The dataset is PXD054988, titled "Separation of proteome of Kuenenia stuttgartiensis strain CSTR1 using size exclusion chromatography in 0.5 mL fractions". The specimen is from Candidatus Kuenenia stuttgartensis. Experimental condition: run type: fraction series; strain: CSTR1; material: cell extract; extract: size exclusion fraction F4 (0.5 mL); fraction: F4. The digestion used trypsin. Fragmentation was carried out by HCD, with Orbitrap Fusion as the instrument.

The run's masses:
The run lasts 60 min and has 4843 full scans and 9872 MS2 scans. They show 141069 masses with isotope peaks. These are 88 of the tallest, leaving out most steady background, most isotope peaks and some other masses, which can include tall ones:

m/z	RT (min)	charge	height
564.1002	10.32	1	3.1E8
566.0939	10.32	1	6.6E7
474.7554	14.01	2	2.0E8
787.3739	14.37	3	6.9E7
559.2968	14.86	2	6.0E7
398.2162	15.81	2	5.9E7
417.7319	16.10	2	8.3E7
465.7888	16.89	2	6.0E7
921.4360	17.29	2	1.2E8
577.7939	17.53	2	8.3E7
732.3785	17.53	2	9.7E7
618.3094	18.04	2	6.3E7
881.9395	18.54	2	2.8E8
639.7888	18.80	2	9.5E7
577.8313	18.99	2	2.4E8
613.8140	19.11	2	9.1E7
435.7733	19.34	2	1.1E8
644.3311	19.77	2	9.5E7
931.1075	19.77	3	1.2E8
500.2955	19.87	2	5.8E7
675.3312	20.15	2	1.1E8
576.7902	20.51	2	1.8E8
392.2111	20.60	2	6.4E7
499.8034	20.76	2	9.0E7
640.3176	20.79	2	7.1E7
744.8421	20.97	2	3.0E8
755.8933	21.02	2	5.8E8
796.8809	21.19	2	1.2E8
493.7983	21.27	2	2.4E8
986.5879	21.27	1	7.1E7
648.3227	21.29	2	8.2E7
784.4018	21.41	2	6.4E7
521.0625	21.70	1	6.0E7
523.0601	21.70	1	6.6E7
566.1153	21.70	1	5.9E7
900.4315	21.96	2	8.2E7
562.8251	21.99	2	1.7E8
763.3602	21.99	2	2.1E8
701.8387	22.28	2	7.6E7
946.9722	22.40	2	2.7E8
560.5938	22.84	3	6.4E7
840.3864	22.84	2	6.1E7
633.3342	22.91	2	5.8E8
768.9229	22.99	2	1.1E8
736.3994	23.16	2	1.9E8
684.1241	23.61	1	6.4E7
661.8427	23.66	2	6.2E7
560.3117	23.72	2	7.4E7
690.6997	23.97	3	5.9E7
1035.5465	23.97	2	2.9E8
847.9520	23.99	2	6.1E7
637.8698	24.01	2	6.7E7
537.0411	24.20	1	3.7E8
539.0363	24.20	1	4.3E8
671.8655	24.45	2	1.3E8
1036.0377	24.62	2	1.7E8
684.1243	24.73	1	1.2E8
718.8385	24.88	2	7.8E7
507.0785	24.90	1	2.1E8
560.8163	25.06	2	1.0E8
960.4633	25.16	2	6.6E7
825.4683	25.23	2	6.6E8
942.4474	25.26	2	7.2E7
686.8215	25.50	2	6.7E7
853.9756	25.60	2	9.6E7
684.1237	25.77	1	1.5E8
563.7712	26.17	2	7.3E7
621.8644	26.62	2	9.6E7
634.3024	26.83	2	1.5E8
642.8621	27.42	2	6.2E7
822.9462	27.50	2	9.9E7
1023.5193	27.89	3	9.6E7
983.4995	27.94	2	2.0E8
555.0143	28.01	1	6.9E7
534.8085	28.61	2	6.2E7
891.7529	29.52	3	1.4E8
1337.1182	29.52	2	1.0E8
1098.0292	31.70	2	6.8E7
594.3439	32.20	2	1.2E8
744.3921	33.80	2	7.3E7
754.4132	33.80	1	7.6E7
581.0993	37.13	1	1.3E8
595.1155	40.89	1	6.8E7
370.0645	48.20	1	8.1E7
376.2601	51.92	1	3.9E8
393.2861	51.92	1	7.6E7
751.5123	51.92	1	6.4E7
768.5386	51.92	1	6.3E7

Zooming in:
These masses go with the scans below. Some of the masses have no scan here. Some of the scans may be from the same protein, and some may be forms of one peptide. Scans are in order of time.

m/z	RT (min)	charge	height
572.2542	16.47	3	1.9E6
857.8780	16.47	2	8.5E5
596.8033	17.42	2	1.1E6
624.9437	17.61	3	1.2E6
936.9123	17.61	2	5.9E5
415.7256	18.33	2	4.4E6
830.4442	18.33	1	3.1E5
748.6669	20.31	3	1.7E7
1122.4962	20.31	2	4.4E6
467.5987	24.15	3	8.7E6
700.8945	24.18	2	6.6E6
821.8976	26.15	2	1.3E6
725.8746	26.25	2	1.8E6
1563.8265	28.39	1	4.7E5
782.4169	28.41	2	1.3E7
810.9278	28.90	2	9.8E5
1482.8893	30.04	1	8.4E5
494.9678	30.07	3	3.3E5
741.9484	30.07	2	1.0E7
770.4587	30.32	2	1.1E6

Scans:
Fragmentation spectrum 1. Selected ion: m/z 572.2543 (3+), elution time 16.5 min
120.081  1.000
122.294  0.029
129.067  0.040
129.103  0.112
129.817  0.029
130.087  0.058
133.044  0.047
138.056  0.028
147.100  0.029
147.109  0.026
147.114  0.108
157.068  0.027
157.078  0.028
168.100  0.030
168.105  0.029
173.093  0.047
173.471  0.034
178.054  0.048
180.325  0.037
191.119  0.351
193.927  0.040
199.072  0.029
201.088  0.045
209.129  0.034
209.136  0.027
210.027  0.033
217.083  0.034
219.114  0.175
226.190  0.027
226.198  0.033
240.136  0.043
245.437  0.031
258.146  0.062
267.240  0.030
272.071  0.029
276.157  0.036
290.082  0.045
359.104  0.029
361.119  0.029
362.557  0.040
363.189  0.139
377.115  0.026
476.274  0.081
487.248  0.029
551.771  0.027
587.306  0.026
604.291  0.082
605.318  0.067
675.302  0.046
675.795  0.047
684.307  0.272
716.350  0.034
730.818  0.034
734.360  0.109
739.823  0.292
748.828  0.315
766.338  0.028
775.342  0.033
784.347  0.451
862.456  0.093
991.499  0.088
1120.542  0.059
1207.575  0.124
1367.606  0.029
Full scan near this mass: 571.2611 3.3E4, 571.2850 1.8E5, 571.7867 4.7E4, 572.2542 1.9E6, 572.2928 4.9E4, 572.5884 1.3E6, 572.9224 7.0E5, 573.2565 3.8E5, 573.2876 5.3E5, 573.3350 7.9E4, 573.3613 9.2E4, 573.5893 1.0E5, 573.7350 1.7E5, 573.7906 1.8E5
Top hit: FAEC(+57.02)SEEKEELSEK
Posterior probability: 0.99
Other possibilities: none found
From: Exonuclease SbcC (KsCSTR_07100, Q1PZM2, Kuenenia stuttgartiensis)
Ion assignments:
120.081  1.000 imm F
122.294  0.029 ?
129.067  0.040 ?
129.103  0.112 y1-18
129.817  0.029 ?
130.087  0.058 y1-17
133.044  0.047 imm C(cam)
138.056  0.028 ?
147.100  0.029 ?
147.109  0.026 ?
147.114  0.108 y1
157.068  0.027 ?
157.078  0.028 ?
168.100  0.030 ?
168.105  0.029 ?
173.093  0.047 y3-18^2+
173.471  0.034 ?
178.054  0.048 ?
180.325  0.037 ?
191.119  0.351 a2
193.927  0.040 ?
199.072  0.029 int(SE-18)
201.088  0.045 int(AE)
209.129  0.034 ?
209.136  0.027 ?
210.027  0.033 ?
217.083  0.034 int(SE)
219.114  0.175 b2
226.190  0.027 ?
226.198  0.033 ?
240.136  0.043 ?
245.437  0.031 ?
258.146  0.062 y2-18
267.240  0.030 ?
272.071  0.029 int(EC(+57.02)-18)
276.157  0.036 y2
290.082  0.045 int(EC(+57.02))
359.104  0.029 int(EC(+57.02)S-18)
361.119  0.029 int(AEC(+57.02))
362.557  0.040 ?
363.189  0.139 y3
377.115  0.026 int(EC(+57.02)S)
476.274  0.081 y4
487.248  0.029 y8-18^2+
551.771  0.027 y9-18^2+
587.306  0.026 y5-18
604.291  0.082 y10^2+
605.318  0.067 y5
675.302  0.046 y11-18^2+
675.795  0.047 y11-17^2+
684.307  0.272 y11^2+
716.350  0.034 y6-18
730.818  0.034 ?
734.360  0.109 y6
739.823  0.292 y12-18^2+
748.828  0.315 y12^2+
766.338  0.028 ?
775.342  0.033 y13-18^2+
784.347  0.451 y13^2+
862.456  0.093 y7
991.499  0.088 y8
1120.542  0.059 y9
1207.575  0.124 y10
1367.606  0.029 y11

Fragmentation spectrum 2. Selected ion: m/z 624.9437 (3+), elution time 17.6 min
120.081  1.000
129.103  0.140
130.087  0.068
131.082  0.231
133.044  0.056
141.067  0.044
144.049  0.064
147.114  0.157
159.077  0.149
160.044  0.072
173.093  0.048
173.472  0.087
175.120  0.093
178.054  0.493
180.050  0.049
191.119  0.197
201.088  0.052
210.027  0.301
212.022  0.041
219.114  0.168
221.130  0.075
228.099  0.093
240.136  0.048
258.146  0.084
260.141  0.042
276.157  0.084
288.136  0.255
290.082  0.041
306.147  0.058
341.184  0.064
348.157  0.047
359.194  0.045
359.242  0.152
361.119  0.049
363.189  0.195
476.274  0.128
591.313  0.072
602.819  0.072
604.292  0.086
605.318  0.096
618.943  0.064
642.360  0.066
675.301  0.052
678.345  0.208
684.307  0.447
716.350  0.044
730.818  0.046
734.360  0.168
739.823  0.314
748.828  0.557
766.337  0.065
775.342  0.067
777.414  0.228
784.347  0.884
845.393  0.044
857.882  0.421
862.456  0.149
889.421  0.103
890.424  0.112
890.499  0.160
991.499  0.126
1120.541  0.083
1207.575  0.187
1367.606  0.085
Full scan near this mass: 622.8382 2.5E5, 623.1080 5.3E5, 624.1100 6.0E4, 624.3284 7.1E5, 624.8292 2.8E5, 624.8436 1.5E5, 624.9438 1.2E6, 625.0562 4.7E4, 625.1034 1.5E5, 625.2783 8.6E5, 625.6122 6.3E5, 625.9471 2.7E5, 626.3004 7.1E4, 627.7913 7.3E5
Compared with scan 1, this peptide measures about 158.07 Da heavier. The peaks in common include that scan's y8, y9, y10, y10^2+, y11, y11^2+, y12^2+ and y13^2+.
Top hit: GTFAEC(+57.02)SEEKEELSEK
Posterior probability: 0.99
Other possibilities: none found
From: Exonuclease SbcC (KsCSTR_07100, Q1PZM2, Kuenenia stuttgartiensis)
Ion assignments:
120.081  1.000 imm F
129.103  0.140 y1-18
130.087  0.068 y1-17
131.082  0.231 a2
133.044  0.056 imm C(cam)
141.067  0.044 b2-18
144.049  0.064 ?
147.114  0.157 y1
159.077  0.149 b2
160.044  0.072 ?
173.093  0.048 y3-18^2+
173.472  0.087 ?
175.120  0.093 ?
178.054  0.493 ?
180.050  0.049 ?
191.119  0.197 int(FA-28)
201.088  0.052 int(AE)
210.027  0.301 ?
212.022  0.041 ?
219.114  0.168 int(FA)
221.130  0.075 ?
228.099  0.093 ?
240.136  0.048 ?
258.146  0.084 y2-18
260.141  0.042 ?
276.157  0.084 y2
288.136  0.255 b3-18
290.082  0.041 int(EC(+57.02))
306.147  0.058 b3
341.184  0.064 ?
348.157  0.047 int(FAE)
359.194  0.045 ?
359.242  0.152 ?
361.119  0.049 int(AEC(+57.02))
363.189  0.195 y3
476.274  0.128 y4
591.313  0.072 ?
602.819  0.072 ?
604.292  0.086 y10^2+
605.318  0.096 y5
618.943  0.064 precursor-18^3+
642.360  0.066 ?
675.301  0.052 y11-18^2+
678.345  0.208 ?
684.307  0.447 y11^2+
716.350  0.044 y6-18
730.818  0.046 ?
734.360  0.168 y6
739.823  0.314 y12-18^2+
748.828  0.557 y12^2+
766.337  0.065 ?
775.342  0.067 y13-18^2+
777.414  0.228 ?
784.347  0.884 y13^2+
845.393  0.044 ?
857.882  0.421 y14^2+
862.456  0.149 y7
889.421  0.103 ?
890.424  0.112 ?
890.499  0.160 ?
991.499  0.126 y8
1120.541  0.083 y9
1207.575  0.187 y10
1367.606  0.085 y11

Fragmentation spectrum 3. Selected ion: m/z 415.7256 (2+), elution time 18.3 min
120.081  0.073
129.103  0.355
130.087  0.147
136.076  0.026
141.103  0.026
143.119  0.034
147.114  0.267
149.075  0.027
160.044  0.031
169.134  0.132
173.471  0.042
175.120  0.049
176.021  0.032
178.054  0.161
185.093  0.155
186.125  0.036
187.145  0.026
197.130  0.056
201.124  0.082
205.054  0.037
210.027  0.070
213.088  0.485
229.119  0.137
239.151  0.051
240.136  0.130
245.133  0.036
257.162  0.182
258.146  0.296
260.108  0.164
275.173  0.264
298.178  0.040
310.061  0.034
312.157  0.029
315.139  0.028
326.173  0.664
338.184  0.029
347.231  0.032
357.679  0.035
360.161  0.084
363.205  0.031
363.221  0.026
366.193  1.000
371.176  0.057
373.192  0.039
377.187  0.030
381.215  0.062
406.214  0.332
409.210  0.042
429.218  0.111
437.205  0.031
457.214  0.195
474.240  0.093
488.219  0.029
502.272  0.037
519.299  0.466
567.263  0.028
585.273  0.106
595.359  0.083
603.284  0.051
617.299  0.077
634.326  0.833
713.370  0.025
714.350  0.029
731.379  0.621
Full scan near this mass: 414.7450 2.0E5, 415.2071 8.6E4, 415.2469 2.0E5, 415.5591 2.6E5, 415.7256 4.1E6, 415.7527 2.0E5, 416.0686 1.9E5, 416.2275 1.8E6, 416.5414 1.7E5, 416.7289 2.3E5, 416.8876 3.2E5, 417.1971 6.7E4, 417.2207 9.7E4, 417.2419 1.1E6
Top hit: VPDLMQK
Posterior probability: 0.99
Other possibilities: none found
From: Exonuclease SbcC (KsCSTR_07100, Q1PZM2, Kuenenia stuttgartiensis)
Ion assignments:
120.081  0.073 ?
129.103  0.355 y1-18
130.087  0.147 y1-17
136.076  0.026 ?
141.103  0.026 ?
143.119  0.034 ?
147.114  0.267 y1
149.075  0.027 ?
160.044  0.031 ?
169.134  0.132 a2
173.471  0.042 ?
175.120  0.049 ?
176.021  0.032 ?
178.054  0.161 ?
185.093  0.155 int(PD-28)
186.125  0.036 ?
187.145  0.026 ?
197.130  0.056 b2
201.124  0.082 int(DL-28)
205.054  0.037 ?
210.027  0.070 ?
213.088  0.485 int(PD)
229.119  0.137 int(DL)
239.151  0.051 ?
240.136  0.130 ?
245.133  0.036 int(LM)
257.162  0.182 y2-18
258.146  0.296 y2-17
260.108  0.164 int(MQ)
275.173  0.264 y2
298.178  0.040 ?
310.061  0.034 ?
312.157  0.029 b3
315.139  0.028 ?
326.173  0.664 int(PDL)
338.184  0.029 ?
347.231  0.032 ?
357.679  0.035 y6-17^2+
360.161  0.084 int(DLM)
363.205  0.031 ?
363.221  0.026 ?
366.193  1.000 y6^2+
371.176  0.057 ?
373.192  0.039 int(LMQ)
377.187  0.030 ?
381.215  0.062 ?
406.214  0.332 y3
409.210  0.042 ?
429.218  0.111 ?
437.205  0.031 ?
457.214  0.195 int(PDLM)
474.240  0.093 ?
488.219  0.029 int(DLMQ)
502.272  0.037 y4-17
519.299  0.466 y4
567.263  0.028 ?
585.273  0.106 int(PDLMQ)
595.359  0.083 ?
603.284  0.051 ?
617.299  0.077 y5-17
634.326  0.833 y5
713.370  0.025 y6-18
714.350  0.029 y6-17
731.379  0.621 y6

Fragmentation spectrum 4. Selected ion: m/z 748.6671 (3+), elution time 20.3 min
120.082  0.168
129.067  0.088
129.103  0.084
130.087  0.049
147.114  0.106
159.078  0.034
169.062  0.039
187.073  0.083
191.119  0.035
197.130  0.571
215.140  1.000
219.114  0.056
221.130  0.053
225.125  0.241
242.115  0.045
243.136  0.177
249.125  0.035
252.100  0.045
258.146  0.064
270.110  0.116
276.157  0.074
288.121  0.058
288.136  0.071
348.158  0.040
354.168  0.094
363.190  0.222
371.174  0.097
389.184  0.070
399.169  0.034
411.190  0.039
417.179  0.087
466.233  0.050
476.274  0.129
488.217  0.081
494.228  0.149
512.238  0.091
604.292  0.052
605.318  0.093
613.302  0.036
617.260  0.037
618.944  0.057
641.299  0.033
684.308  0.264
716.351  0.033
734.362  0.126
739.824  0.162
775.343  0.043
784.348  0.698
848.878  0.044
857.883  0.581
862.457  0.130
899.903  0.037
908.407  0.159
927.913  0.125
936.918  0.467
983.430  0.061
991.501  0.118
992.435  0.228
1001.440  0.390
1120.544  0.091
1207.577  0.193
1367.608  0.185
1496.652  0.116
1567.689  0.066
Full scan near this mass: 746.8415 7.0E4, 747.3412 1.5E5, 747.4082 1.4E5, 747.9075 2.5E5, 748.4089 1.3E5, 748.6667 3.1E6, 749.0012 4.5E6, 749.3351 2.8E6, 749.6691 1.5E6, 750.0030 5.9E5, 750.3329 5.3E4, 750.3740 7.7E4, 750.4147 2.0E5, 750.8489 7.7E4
Compared with scan 2, this peptide measures about 371.17 Da heavier. Recurring here: that scan's y8, y9, y10, y10^2+, y11, y11^2+, y13^2+ and y14^2+.
Top hit: EIEGTFAEC(+57.02)SEEKEELSEK
Posterior probability: 0.99
Other possibilities: none found
From: Exonuclease SbcC (KsCSTR_07100, Q1PZM2, Kuenenia stuttgartiensis)
Ion assignments:
120.082  0.168 imm F
129.067  0.088 ?
129.103  0.084 y1-18
130.087  0.049 y1-17
147.114  0.106 y1
159.078  0.034 int(GT)
169.062  0.039 int(EG-18)
187.073  0.083 int(EG)
191.119  0.035 int(FA-28)
197.130  0.571 ?
215.140  1.000 a2
219.114  0.056 int(FA)
221.130  0.053 int(TF-28)
225.125  0.241 b2-18
242.115  0.045 ?
243.136  0.177 b2
249.125  0.035 int(TF)
252.100  0.045 ?
258.146  0.064 y2-18
270.110  0.116 int(EGT-18)
276.157  0.074 y2
288.121  0.058 int(EGT)
288.136  0.071 ?
348.158  0.040 int(FAE)
354.168  0.094 b3-18
363.190  0.222 y3
371.174  0.097 ?
389.184  0.070 ?
399.169  0.034 ?
411.190  0.039 b4-18
417.179  0.087 ?
466.233  0.050 ?
476.274  0.129 y4
488.217  0.081 ?
494.228  0.149 ?
512.238  0.091 b5-18
604.292  0.052 y10^2+
605.318  0.093 y5
613.302  0.036 ?
617.260  0.037 ?
618.944  0.057 ?
641.299  0.033 ?
684.308  0.264 y11^2+
716.351  0.033 y6-18
734.362  0.126 y6
739.824  0.162 y12-18^2+
775.343  0.043 y13-18^2+
784.348  0.698 y13^2+
848.878  0.044 y14-18^2+
857.883  0.581 y14^2+
862.457  0.130 y7
899.903  0.037 ?
908.407  0.159 y15^2+
927.913  0.125 y16-18^2+
936.918  0.467 y16^2+
983.430  0.061 ?
991.501  0.118 y8
992.435  0.228 y17-18^2+
1001.440  0.390 y17^2+
1120.544  0.091 y9
1207.577  0.193 y10
1367.608  0.185 y11
1496.652  0.116 y12
1567.689  0.066 y13

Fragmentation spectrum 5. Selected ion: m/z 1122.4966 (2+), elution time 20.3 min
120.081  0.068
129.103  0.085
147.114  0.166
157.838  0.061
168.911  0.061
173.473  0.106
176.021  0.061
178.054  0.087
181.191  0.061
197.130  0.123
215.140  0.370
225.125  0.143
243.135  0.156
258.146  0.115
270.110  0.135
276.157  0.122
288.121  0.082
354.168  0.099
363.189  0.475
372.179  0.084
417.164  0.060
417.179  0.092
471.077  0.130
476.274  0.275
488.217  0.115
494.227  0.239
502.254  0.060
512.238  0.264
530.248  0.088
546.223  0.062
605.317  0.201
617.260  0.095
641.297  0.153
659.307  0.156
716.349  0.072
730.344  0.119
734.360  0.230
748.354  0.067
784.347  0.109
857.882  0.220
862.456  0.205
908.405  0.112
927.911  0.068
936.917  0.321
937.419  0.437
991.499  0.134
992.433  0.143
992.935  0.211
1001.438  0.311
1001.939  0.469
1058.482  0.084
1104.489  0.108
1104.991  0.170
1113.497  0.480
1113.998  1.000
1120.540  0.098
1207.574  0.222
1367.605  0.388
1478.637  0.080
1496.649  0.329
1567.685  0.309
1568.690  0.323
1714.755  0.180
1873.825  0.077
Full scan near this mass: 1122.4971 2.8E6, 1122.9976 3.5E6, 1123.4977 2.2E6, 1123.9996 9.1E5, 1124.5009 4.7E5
The same neutral mass as scan 4, at another charge and at about the same time. Shared peaks include scan 4's y11, y12, y13, y13^2+, y14^2+, y15^2+, y16^2+ and y17^2+.
Top hit: EIEGTFAEC(+57.02)SEEKEELSEK
Posterior probability: 0.99
Other possibilities: none found
From: Exonuclease SbcC (KsCSTR_07100, Q1PZM2, Kuenenia stuttgartiensis)
Ion assignments:
120.081  0.068 imm F
129.103  0.085 y1-18
147.114  0.166 y1
157.838  0.061 ?
168.911  0.061 ?
173.473  0.106 ?
176.021  0.061 ?
178.054  0.087 ?
181.191  0.061 ?
197.130  0.123 ?
215.140  0.370 a2
225.125  0.143 b2-18
243.135  0.156 b2
258.146  0.115 y2-18
270.110  0.135 int(EGT-18)
276.157  0.122 y2
288.121  0.082 int(EGT)
354.168  0.099 b3-18
363.189  0.475 y3
372.179  0.084 b3
417.164  0.060 ?
417.179  0.092 ?
471.077  0.130 ?
476.274  0.275 y4
488.217  0.115 ?
494.227  0.239 ?
502.254  0.060 a5
512.238  0.264 b5-18
530.248  0.088 b5
546.223  0.062 ?
605.317  0.201 y5
617.260  0.095 ?
641.297  0.153 ?
659.307  0.156 b6-18
716.349  0.072 y6-18
730.344  0.119 b7-18
734.360  0.230 y6
748.354  0.067 b7
784.347  0.109 y13^2+
857.882  0.220 y14^2+
862.456  0.205 y7
908.405  0.112 y15^2+
927.911  0.068 y16-18^2+
936.917  0.321 y16^2+
937.419  0.437 y16^2+ 13C
991.499  0.134 y8
992.433  0.143 y17-18^2+
992.935  0.211 y17-18^2+ 13C
1001.438  0.311 y17^2+
1001.939  0.469 y17^2+ 13C
1058.482  0.084 ?
1104.489  0.108 ?
1104.991  0.170 ?
1113.497  0.480 precursor-18^2+
1113.998  1.000 precursor-17^2+
1120.540  0.098 y9
1207.574  0.222 y10
1367.605  0.388 y11
1478.637  0.080 y12-18
1496.649  0.329 y12
1567.685  0.309 y13
1568.690  0.323 y13 13C
1714.755  0.180 y14
1873.825  0.077 ?

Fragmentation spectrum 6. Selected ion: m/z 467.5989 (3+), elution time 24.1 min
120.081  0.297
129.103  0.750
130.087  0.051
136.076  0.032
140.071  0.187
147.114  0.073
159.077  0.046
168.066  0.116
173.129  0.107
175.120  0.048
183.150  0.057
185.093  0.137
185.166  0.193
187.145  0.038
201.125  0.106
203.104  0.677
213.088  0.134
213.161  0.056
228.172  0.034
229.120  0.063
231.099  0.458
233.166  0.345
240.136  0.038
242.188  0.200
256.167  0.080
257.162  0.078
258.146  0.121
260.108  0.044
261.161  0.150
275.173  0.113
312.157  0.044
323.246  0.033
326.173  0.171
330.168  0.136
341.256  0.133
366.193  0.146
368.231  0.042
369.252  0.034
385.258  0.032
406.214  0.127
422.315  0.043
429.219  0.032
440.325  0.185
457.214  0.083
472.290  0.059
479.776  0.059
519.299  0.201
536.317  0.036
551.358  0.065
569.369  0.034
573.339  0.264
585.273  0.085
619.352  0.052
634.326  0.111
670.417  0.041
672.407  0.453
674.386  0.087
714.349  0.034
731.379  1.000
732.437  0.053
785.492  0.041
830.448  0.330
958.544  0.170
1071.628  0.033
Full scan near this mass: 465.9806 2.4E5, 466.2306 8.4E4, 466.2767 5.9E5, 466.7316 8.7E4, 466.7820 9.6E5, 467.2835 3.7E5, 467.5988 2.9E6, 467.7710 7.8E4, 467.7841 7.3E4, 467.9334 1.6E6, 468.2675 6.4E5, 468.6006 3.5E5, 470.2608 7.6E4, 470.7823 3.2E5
Against scan 3, the neutral mass is about 570.34 Da heavier. Shared peaks include that scan's y1, y2, y3, y4, y5, y6 and y6^2+.
Top hit: TEVLKVPDLMQK
Posterior probability: 0.99
Other possibilities: none found
From: Exonuclease SbcC (KsCSTR_07100, Q1PZM2, Kuenenia stuttgartiensis)
Ion assignments:
120.081  0.297 ?
129.103  0.750 y1-18
130.087  0.051 y1-17
136.076  0.032 ?
140.071  0.187 ?
147.114  0.073 y1
159.077  0.046 ?
168.066  0.116 ?
173.129  0.107 ?
175.120  0.048 ?
183.150  0.057 ?
185.093  0.137 ?
185.166  0.193 int(VL-28)
187.145  0.038 ?
201.125  0.106 int(EV-28)
203.104  0.677 a2
213.088  0.134 b2-18
213.161  0.056 int(VL)
228.172  0.034 int(KV)
229.120  0.063 int(EV)
231.099  0.458 b2
233.166  0.345 ?
240.136  0.038 ?
242.188  0.200 int(LK)
256.167  0.080 ?
257.162  0.078 y2-18
258.146  0.121 y2-17
260.108  0.044 int(MQ)
261.161  0.150 ?
275.173  0.113 y2
312.157  0.044 b3-18
323.246  0.033 ?
326.173  0.171 int(PDL)
330.168  0.136 b3
341.256  0.133 int(VLK)
366.193  0.146 y6^2+
368.231  0.042 ?
369.252  0.034 ?
385.258  0.032 ?
406.214  0.127 y3
422.315  0.043 ?
429.219  0.032 ?
440.325  0.185 int(VLKV)
457.214  0.083 int(PDLM)
472.290  0.059 ?
479.776  0.059 y8^2+
519.299  0.201 y4
536.317  0.036 y9^2+
551.358  0.065 ?
569.369  0.034 ?
573.339  0.264 ?
585.273  0.085 int(PDLMQ)
619.352  0.052 ?
634.326  0.111 y5
670.417  0.041 b6
672.407  0.453 ?
674.386  0.087 ?
714.349  0.034 y6-17
731.379  1.000 y6
732.437  0.053 ?
785.492  0.041 ?
830.448  0.330 y7
958.544  0.170 y8
1071.628  0.033 y9

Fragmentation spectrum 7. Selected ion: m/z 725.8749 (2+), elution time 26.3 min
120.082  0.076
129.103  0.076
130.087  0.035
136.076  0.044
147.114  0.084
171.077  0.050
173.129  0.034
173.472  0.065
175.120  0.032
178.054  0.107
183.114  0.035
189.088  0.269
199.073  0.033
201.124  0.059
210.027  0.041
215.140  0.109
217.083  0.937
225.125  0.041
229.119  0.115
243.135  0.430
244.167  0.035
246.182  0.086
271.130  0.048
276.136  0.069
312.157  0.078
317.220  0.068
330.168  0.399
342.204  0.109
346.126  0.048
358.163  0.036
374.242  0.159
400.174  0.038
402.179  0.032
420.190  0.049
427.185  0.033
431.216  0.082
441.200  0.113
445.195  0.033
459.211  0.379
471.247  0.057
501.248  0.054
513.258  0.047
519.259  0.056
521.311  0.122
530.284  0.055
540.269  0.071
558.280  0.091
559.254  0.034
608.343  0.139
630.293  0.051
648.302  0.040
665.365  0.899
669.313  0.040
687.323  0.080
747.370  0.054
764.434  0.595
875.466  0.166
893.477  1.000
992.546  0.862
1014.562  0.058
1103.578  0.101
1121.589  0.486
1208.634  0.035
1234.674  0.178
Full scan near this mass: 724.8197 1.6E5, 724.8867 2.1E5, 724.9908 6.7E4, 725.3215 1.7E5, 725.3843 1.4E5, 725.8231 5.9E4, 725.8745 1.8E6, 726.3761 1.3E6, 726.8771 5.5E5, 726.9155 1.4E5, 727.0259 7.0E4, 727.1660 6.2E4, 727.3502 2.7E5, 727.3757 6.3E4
Top hit: SELEVEVGSFGAVK
Posterior probability: 0.99
Other possibilities: none found
From: Exonuclease SbcC (KsCSTR_07100, Q1PZM2, Kuenenia stuttgartiensis)
Ion assignments:
120.082  0.076 imm F
129.103  0.076 y1-18
130.087  0.035 y1-17
136.076  0.044 ?
147.114  0.084 y1
171.077  0.050 ?
173.129  0.034 ?
173.472  0.065 ?
175.120  0.032 ?
178.054  0.107 ?
183.114  0.035 ?
189.088  0.269 a2
199.073  0.033 b2-18
201.124  0.059 int(EV-28)
210.027  0.041 ?
215.140  0.109 int(EL-28)
217.083  0.937 b2
225.125  0.041 int(EL-18)
229.119  0.115 int(EV)
243.135  0.430 int(EL)
244.167  0.035 ?
246.182  0.086 y2
271.130  0.048 ?
276.136  0.069 int(FGA)
312.157  0.078 b3-18
317.220  0.068 y3
330.168  0.399 b3
342.204  0.109 int(LEV)
346.126  0.048 ?
358.163  0.036 int(EVE)
374.242  0.159 y4
400.174  0.038 ?
402.179  0.032 ?
420.190  0.049 ?
427.185  0.033 ?
431.216  0.082 a4
441.200  0.113 b4-18
445.195  0.033 ?
459.211  0.379 b4
471.247  0.057 int(ELEV)
501.248  0.054 ?
513.258  0.047 ?
519.259  0.056 ?
521.311  0.122 y5
530.284  0.055 a5
540.269  0.071 b5-18
558.280  0.091 b5
559.254  0.034 ?
608.343  0.139 y6
630.293  0.051 ?
648.302  0.040 ?
665.365  0.899 y7
669.313  0.040 b6-18
687.323  0.080 b6
747.370  0.054 ?
764.434  0.595 y8
875.466  0.166 y9-18
893.477  1.000 y9
992.546  0.862 y10
1014.562  0.058 ?
1103.578  0.101 y11-18
1121.589  0.486 y11
1208.634  0.035 ?
1234.674  0.178 y12

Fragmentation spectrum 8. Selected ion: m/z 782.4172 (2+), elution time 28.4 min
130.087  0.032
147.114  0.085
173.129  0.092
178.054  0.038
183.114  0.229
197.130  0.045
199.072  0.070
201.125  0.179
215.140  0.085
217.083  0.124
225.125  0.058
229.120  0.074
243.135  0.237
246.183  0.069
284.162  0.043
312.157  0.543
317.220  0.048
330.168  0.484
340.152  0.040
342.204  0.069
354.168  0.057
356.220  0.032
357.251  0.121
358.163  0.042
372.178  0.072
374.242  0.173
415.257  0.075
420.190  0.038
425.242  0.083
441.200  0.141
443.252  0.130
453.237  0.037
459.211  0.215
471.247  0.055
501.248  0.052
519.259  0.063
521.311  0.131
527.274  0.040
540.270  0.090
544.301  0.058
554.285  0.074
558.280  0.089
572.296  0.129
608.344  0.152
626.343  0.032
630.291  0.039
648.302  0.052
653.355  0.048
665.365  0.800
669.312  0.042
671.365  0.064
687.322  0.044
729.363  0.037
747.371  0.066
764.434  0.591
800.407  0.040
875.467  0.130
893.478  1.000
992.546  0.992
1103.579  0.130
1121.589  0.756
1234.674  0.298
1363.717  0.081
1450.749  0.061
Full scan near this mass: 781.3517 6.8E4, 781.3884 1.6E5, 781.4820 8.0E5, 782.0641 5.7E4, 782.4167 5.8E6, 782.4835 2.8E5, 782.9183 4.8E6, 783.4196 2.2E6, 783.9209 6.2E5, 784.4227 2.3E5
Against scan 7, the neutral mass is about 113.08 Da heavier. Shared peaks include that scan's y5, y6, y7, y8, y9, y10, y11 and y12. Shifted by that mass: that scan's b2 to 330.168 (b3 here), b3 to 443.252 (b4 here), b4 to 572.296 (b5 here), b5 to 671.365 (b6 here), b6 to 800.407 (b7 here).
Top hit: LSELEVEVGSFGAVK
Posterior probability: 0.99
Other possibilities: none found
From: Exonuclease SbcC (KsCSTR_07100, Q1PZM2, Kuenenia stuttgartiensis)
Ion assignments:
130.087  0.032 y1-17
147.114  0.085 y1
173.129  0.092 a2
178.054  0.038 ?
183.114  0.229 b2-18
197.130  0.045 ?
199.072  0.070 int(SE-18)
201.125  0.179 b2
215.140  0.085 int(EL-28)
217.083  0.124 int(SE)
225.125  0.058 int(EL-18)
229.120  0.074 int(EV)
243.135  0.237 int(EL)
246.183  0.069 y2
284.162  0.043 ?
312.157  0.543 b3-18
317.220  0.048 y3
330.168  0.484 b3
340.152  0.040 int(EVE-18)
342.204  0.069 int(LEV)
354.168  0.057 int(ELE-18)
356.220  0.032 ?
357.251  0.121 ?
358.163  0.042 int(EVE)
372.178  0.072 int(ELE)
374.242  0.173 y4
415.257  0.075 a4
420.190  0.038 ?
425.242  0.083 b4-18
441.200  0.141 ?
443.252  0.130 b4
453.237  0.037 ?
459.211  0.215 int(SELE)
471.247  0.055 int(ELEV)
501.248  0.052 ?
519.259  0.063 ?
521.311  0.131 y5
527.274  0.040 ?
540.270  0.090 ?
544.301  0.058 a5
554.285  0.074 b5-18
558.280  0.089 ?
572.296  0.129 b5
608.344  0.152 y6
626.343  0.032 ?
630.291  0.039 ?
648.302  0.052 ?
653.355  0.048 b6-18
665.365  0.800 y7
669.312  0.042 ?
671.365  0.064 b6
687.322  0.044 ?
729.363  0.037 ?
747.371  0.066 ?
764.434  0.591 y8
800.407  0.040 b7
875.467  0.130 y9-18
893.478  1.000 y9
992.546  0.992 y10
1103.579  0.130 y11-18
1121.589  0.756 y11
1234.674  0.298 y12
1363.717  0.081 y13
1450.749  0.061 y14

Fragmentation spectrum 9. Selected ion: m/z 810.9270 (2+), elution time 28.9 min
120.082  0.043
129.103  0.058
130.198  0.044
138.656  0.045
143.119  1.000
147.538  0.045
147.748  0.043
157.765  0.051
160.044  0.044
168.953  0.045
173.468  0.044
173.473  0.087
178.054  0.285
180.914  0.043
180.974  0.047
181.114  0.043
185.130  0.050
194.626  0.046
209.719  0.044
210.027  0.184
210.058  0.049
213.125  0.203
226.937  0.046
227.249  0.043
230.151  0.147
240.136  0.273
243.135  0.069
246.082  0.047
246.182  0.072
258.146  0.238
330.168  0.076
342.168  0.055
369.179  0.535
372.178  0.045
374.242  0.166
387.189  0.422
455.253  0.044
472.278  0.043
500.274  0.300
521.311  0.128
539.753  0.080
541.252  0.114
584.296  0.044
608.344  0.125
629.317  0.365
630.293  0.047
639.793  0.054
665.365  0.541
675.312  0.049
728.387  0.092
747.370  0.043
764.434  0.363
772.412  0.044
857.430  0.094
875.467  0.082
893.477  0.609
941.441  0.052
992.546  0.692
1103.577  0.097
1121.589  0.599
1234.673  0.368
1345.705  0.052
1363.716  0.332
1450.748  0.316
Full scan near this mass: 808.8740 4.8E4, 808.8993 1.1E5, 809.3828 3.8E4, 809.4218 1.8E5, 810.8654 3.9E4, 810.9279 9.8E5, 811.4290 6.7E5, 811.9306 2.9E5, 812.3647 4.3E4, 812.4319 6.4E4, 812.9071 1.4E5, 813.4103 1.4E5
Compared with scan 8, the neutral mass is about 57.02 Da heavier. The peaks in common include that scan's y7, y8, y9, y10, y11, y12, y13 and y14. Moved by the same mass: scan 8's b2 to 258.146, b3 to 387.189, b4 to 500.274, b5 to 629.317, b6 to 728.387.
Top hit: (+57.02)-LSELEVEVGSFGAVK
Posterior probability: 0.85
Other possibilities: none found
From: Exonuclease SbcC (KsCSTR_07100, Q1PZM2, Kuenenia stuttgartiensis)
Ion assignments:
120.082  0.043 imm F
129.103  0.058 y1-18
130.198  0.044 ?
138.656  0.045 ?
143.119  1.000 a1
147.538  0.045 ?
147.748  0.043 ?
157.765  0.051 ?
160.044  0.044 ?
168.953  0.045 ?
173.468  0.044 ?
173.473  0.087 ?
178.054  0.285 ?
180.914  0.043 ?
180.974  0.047 ?
181.114  0.043 ?
185.130  0.050 ?
194.626  0.046 ?
209.719  0.044 ?
210.027  0.184 ?
210.058  0.049 ?
213.125  0.203 ?
226.937  0.046 ?
227.249  0.043 ?
230.151  0.147 a2
240.136  0.273 b2-18
243.135  0.069 int(EL)
246.082  0.047 ?
246.182  0.072 y2
258.146  0.238 b2
330.168  0.076 int(SEL)
342.168  0.055 ?
369.179  0.535 b3-18
372.178  0.045 int(ELE)
374.242  0.166 y4
387.189  0.422 b3
455.253  0.044 ?
472.278  0.043 a4
500.274  0.300 b4
521.311  0.128 y5
539.753  0.080 ?
541.252  0.114 ?
584.296  0.044 ?
608.344  0.125 y6
629.317  0.365 b5
630.293  0.047 ?
639.793  0.054 ?
665.365  0.541 y7
675.312  0.049 ?
728.387  0.092 b6
747.370  0.043 ?
764.434  0.363 y8
772.412  0.044 ?
857.430  0.094 b7
875.467  0.082 y9-18
893.477  0.609 y9
941.441  0.052 ?
992.546  0.692 y10
1103.577  0.097 y11-18
1121.589  0.599 y11
1234.673  0.368 y12
1345.705  0.052 y13-18
1363.716  0.332 y13
1450.748  0.316 y14

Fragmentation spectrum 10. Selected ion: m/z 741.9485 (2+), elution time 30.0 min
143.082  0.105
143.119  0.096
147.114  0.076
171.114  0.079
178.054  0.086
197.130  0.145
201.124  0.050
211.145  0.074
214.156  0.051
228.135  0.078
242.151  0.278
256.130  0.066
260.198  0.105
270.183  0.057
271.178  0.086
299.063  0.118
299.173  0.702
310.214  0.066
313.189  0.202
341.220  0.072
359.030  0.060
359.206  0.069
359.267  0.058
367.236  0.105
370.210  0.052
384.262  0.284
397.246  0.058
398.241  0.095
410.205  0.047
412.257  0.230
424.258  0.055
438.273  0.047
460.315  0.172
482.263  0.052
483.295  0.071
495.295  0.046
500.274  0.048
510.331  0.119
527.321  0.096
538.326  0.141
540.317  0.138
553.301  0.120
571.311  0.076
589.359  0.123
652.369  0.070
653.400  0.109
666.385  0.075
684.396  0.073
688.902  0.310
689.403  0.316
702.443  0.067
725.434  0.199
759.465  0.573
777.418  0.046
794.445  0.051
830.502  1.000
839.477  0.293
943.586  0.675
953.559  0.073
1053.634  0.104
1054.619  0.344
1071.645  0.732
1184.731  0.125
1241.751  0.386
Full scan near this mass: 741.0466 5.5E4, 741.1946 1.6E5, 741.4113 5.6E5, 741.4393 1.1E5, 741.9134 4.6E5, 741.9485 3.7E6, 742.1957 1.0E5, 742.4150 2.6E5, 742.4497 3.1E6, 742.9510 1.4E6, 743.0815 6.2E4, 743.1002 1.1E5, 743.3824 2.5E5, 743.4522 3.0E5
Top hit: AAVGIQIAGLETVIK
Posterior probability: 0.99
Other possibilities: none found
From: Exonuclease SbcC (KsCSTR_07100, Q1PZM2, Kuenenia stuttgartiensis)
Ion assignments:
143.082  0.105 b2
143.119  0.096 int(AV-28)
147.114  0.076 y1
171.114  0.079 int(AV)
178.054  0.086 ?
197.130  0.145 ?
201.124  0.050 int(TV)
211.145  0.074 ?
214.156  0.051 a3
228.135  0.078 int(AVG)
242.151  0.278 b3
256.130  0.066 ?
260.198  0.105 y2
270.183  0.057 int(VGI)
271.178  0.086 a4
299.063  0.118 ?
299.173  0.702 b4
310.214  0.066 ?
313.189  0.202 int(QIA)
341.220  0.072 int(AVGI)
359.030  0.060 ?
359.206  0.069 ?
359.267  0.058 y3
367.236  0.105 ?
370.210  0.052 int(QIAG)
384.262  0.284 a5
397.246  0.058 ?
398.241  0.095 int(VGIQ)
410.205  0.047 ?
412.257  0.230 b5
424.258  0.055 ?
438.273  0.047 ?
460.315  0.172 y4
482.263  0.052 ?
483.295  0.071 ?
495.295  0.046 ?
500.274  0.048 ?
510.331  0.119 ?
527.321  0.096 y10-18^2+
538.326  0.141 ?
540.317  0.138 b6
553.301  0.120 ?
571.311  0.076 ?
589.359  0.123 y5
652.369  0.070 ?
653.400  0.109 b7
666.385  0.075 ?
684.396  0.073 ?
688.902  0.310 ?
689.403  0.316 ?
702.443  0.067 y6
725.434  0.199 ?
759.465  0.573 y7
777.418  0.046 ?
794.445  0.051 ?
830.502  1.000 y8
839.477  0.293 ?
943.586  0.675 y9
953.559  0.073 ?
1053.634  0.104 y10-18
1054.619  0.344 y10-17
1071.645  0.732 y10
1184.731  0.125 y11
1241.751  0.386 y12

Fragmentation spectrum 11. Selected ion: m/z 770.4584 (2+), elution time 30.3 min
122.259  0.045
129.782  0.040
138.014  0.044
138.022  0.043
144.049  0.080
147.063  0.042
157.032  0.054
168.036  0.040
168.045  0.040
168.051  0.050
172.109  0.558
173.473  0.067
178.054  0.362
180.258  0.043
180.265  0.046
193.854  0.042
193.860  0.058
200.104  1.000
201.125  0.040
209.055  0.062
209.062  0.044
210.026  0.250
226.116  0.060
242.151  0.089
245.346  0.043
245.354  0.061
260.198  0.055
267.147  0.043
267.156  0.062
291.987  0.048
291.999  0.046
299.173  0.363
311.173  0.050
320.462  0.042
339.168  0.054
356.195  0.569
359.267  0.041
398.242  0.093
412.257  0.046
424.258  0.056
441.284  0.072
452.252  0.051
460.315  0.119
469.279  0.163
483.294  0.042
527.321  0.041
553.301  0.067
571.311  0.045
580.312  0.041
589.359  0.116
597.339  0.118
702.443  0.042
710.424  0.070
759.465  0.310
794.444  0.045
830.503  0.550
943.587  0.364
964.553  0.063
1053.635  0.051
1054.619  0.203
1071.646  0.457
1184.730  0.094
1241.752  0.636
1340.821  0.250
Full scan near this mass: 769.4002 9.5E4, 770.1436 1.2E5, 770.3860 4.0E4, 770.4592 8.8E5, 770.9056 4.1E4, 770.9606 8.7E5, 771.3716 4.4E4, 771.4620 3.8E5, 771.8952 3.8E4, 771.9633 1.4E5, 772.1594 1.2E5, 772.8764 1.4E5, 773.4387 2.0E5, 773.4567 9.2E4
Compared with scan 10, the neutral mass is about 57.02 Da heavier. Shared peaks include scan 10's y5, y6, y7, y8, y9, y10, y11 and y12. Shifted by that mass: scan 10's b2 to 200.104, b3 to 299.173, b4 to 356.195, b5 to 469.279, b6 to 597.339.
Top hit: (+57.02)-AAVGIQIAGLETVIK
Posterior probability: 0.65
Other possibilities: none found
From: Exonuclease SbcC (KsCSTR_07100, Q1PZM2, Kuenenia stuttgartiensis), if the peptide is right
Ion assignments:
122.259  0.045 ?
129.782  0.040 ?
138.014  0.044 ?
138.022  0.043 ?
144.049  0.080 ?
147.063  0.042 ?
157.032  0.054 ?
168.036  0.040 ?
168.045  0.040 ?
168.051  0.050 ?
172.109  0.558 a2
173.473  0.067 ?
178.054  0.362 ?
180.258  0.043 ?
180.265  0.046 ?
193.854  0.042 ?
193.860  0.058 ?
200.104  1.000 b2
201.125  0.040 int(TV)
209.055  0.062 ?
209.062  0.044 ?
210.026  0.250 ?
226.116  0.060 ?
242.151  0.089 int(IQ)
245.346  0.043 ?
245.354  0.061 ?
260.198  0.055 y2
267.147  0.043 ?
267.156  0.062 ?
291.987  0.048 ?
291.999  0.046 ?
299.173  0.363 b3
311.173  0.050 ?
320.462  0.042 ?
339.168  0.054 ?
356.195  0.569 b4
359.267  0.041 y3
398.242  0.093 int(VGIQ)
412.257  0.046 int(GIQI)
424.258  0.056 ?
441.284  0.072 a5
452.252  0.051 ?
460.315  0.119 y4
469.279  0.163 b5
483.294  0.042 ?
527.321  0.041 y10-18^2+
553.301  0.067 ?
571.311  0.045 ?
580.312  0.041 b6-17
589.359  0.116 y5
597.339  0.118 b6
702.443  0.042 y6
710.424  0.070 b7
759.465  0.310 y7
794.444  0.045 ?
830.503  0.550 y8
943.587  0.364 y9
964.553  0.063 ?
1053.635  0.051 y10-18
1054.619  0.203 y10-17
1071.646  0.457 y10
1184.730  0.094 y11
1241.752  0.636 y12
1340.821  0.250 y13

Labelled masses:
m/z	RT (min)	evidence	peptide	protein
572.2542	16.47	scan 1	FAEC(+57.02)SEEKEELSEK	Exonuclease SbcC (Q1PZM2)
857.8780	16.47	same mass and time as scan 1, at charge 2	FAEC(+57.02)SEEKEELSEK	Exonuclease SbcC (Q1PZM2)
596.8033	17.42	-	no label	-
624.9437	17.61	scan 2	GTFAEC(+57.02)SEEKEELSEK	Exonuclease SbcC (Q1PZM2)
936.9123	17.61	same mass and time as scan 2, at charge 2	GTFAEC(+57.02)SEEKEELSEK	Exonuclease SbcC (Q1PZM2)
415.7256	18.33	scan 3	VPDLMQK	Exonuclease SbcC (Q1PZM2)
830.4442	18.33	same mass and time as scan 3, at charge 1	VPDLMQK	Exonuclease SbcC (Q1PZM2)
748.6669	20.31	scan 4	EIEGTFAEC(+57.02)SEEKEELSEK	Exonuclease SbcC (Q1PZM2)
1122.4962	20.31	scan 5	EIEGTFAEC(+57.02)SEEKEELSEK	Exonuclease SbcC (Q1PZM2)
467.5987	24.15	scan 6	TEVLKVPDLMQK	Exonuclease SbcC (Q1PZM2)
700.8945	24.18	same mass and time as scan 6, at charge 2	TEVLKVPDLMQK	Exonuclease SbcC (Q1PZM2)
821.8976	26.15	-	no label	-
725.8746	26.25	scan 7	SELEVEVGSFGAVK	Exonuclease SbcC (Q1PZM2)
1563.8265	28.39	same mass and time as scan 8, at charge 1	LSELEVEVGSFGAVK	Exonuclease SbcC (Q1PZM2)
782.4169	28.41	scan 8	LSELEVEVGSFGAVK	Exonuclease SbcC (Q1PZM2)
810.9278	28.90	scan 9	(+57.02)-LSELEVEVGSFGAVK	Exonuclease SbcC (Q1PZM2)
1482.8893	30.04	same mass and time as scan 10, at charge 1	AAVGIQIAGLETVIK	Exonuclease SbcC (Q1PZM2)
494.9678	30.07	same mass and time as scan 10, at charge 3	AAVGIQIAGLETVIK	Exonuclease SbcC (Q1PZM2)
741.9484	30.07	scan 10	AAVGIQIAGLETVIK	Exonuclease SbcC (Q1PZM2)
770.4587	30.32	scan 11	(+57.02)-AAVGIQIAGLETVIK (uncertain)	Exonuclease SbcC (Q1PZM2), if the peptide is right

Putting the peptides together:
- Scans 1, 2, 3, 4, 5, 6, 7, 8, 9 and 10: 8 peptides of Exonuclease SbcC (KsCSTR_07100, Q1PZM2, Kuenenia stuttgartiensis). These scans cover residues 52-63 and 73-121 of its 269 residues. Scan 11 may belong here too.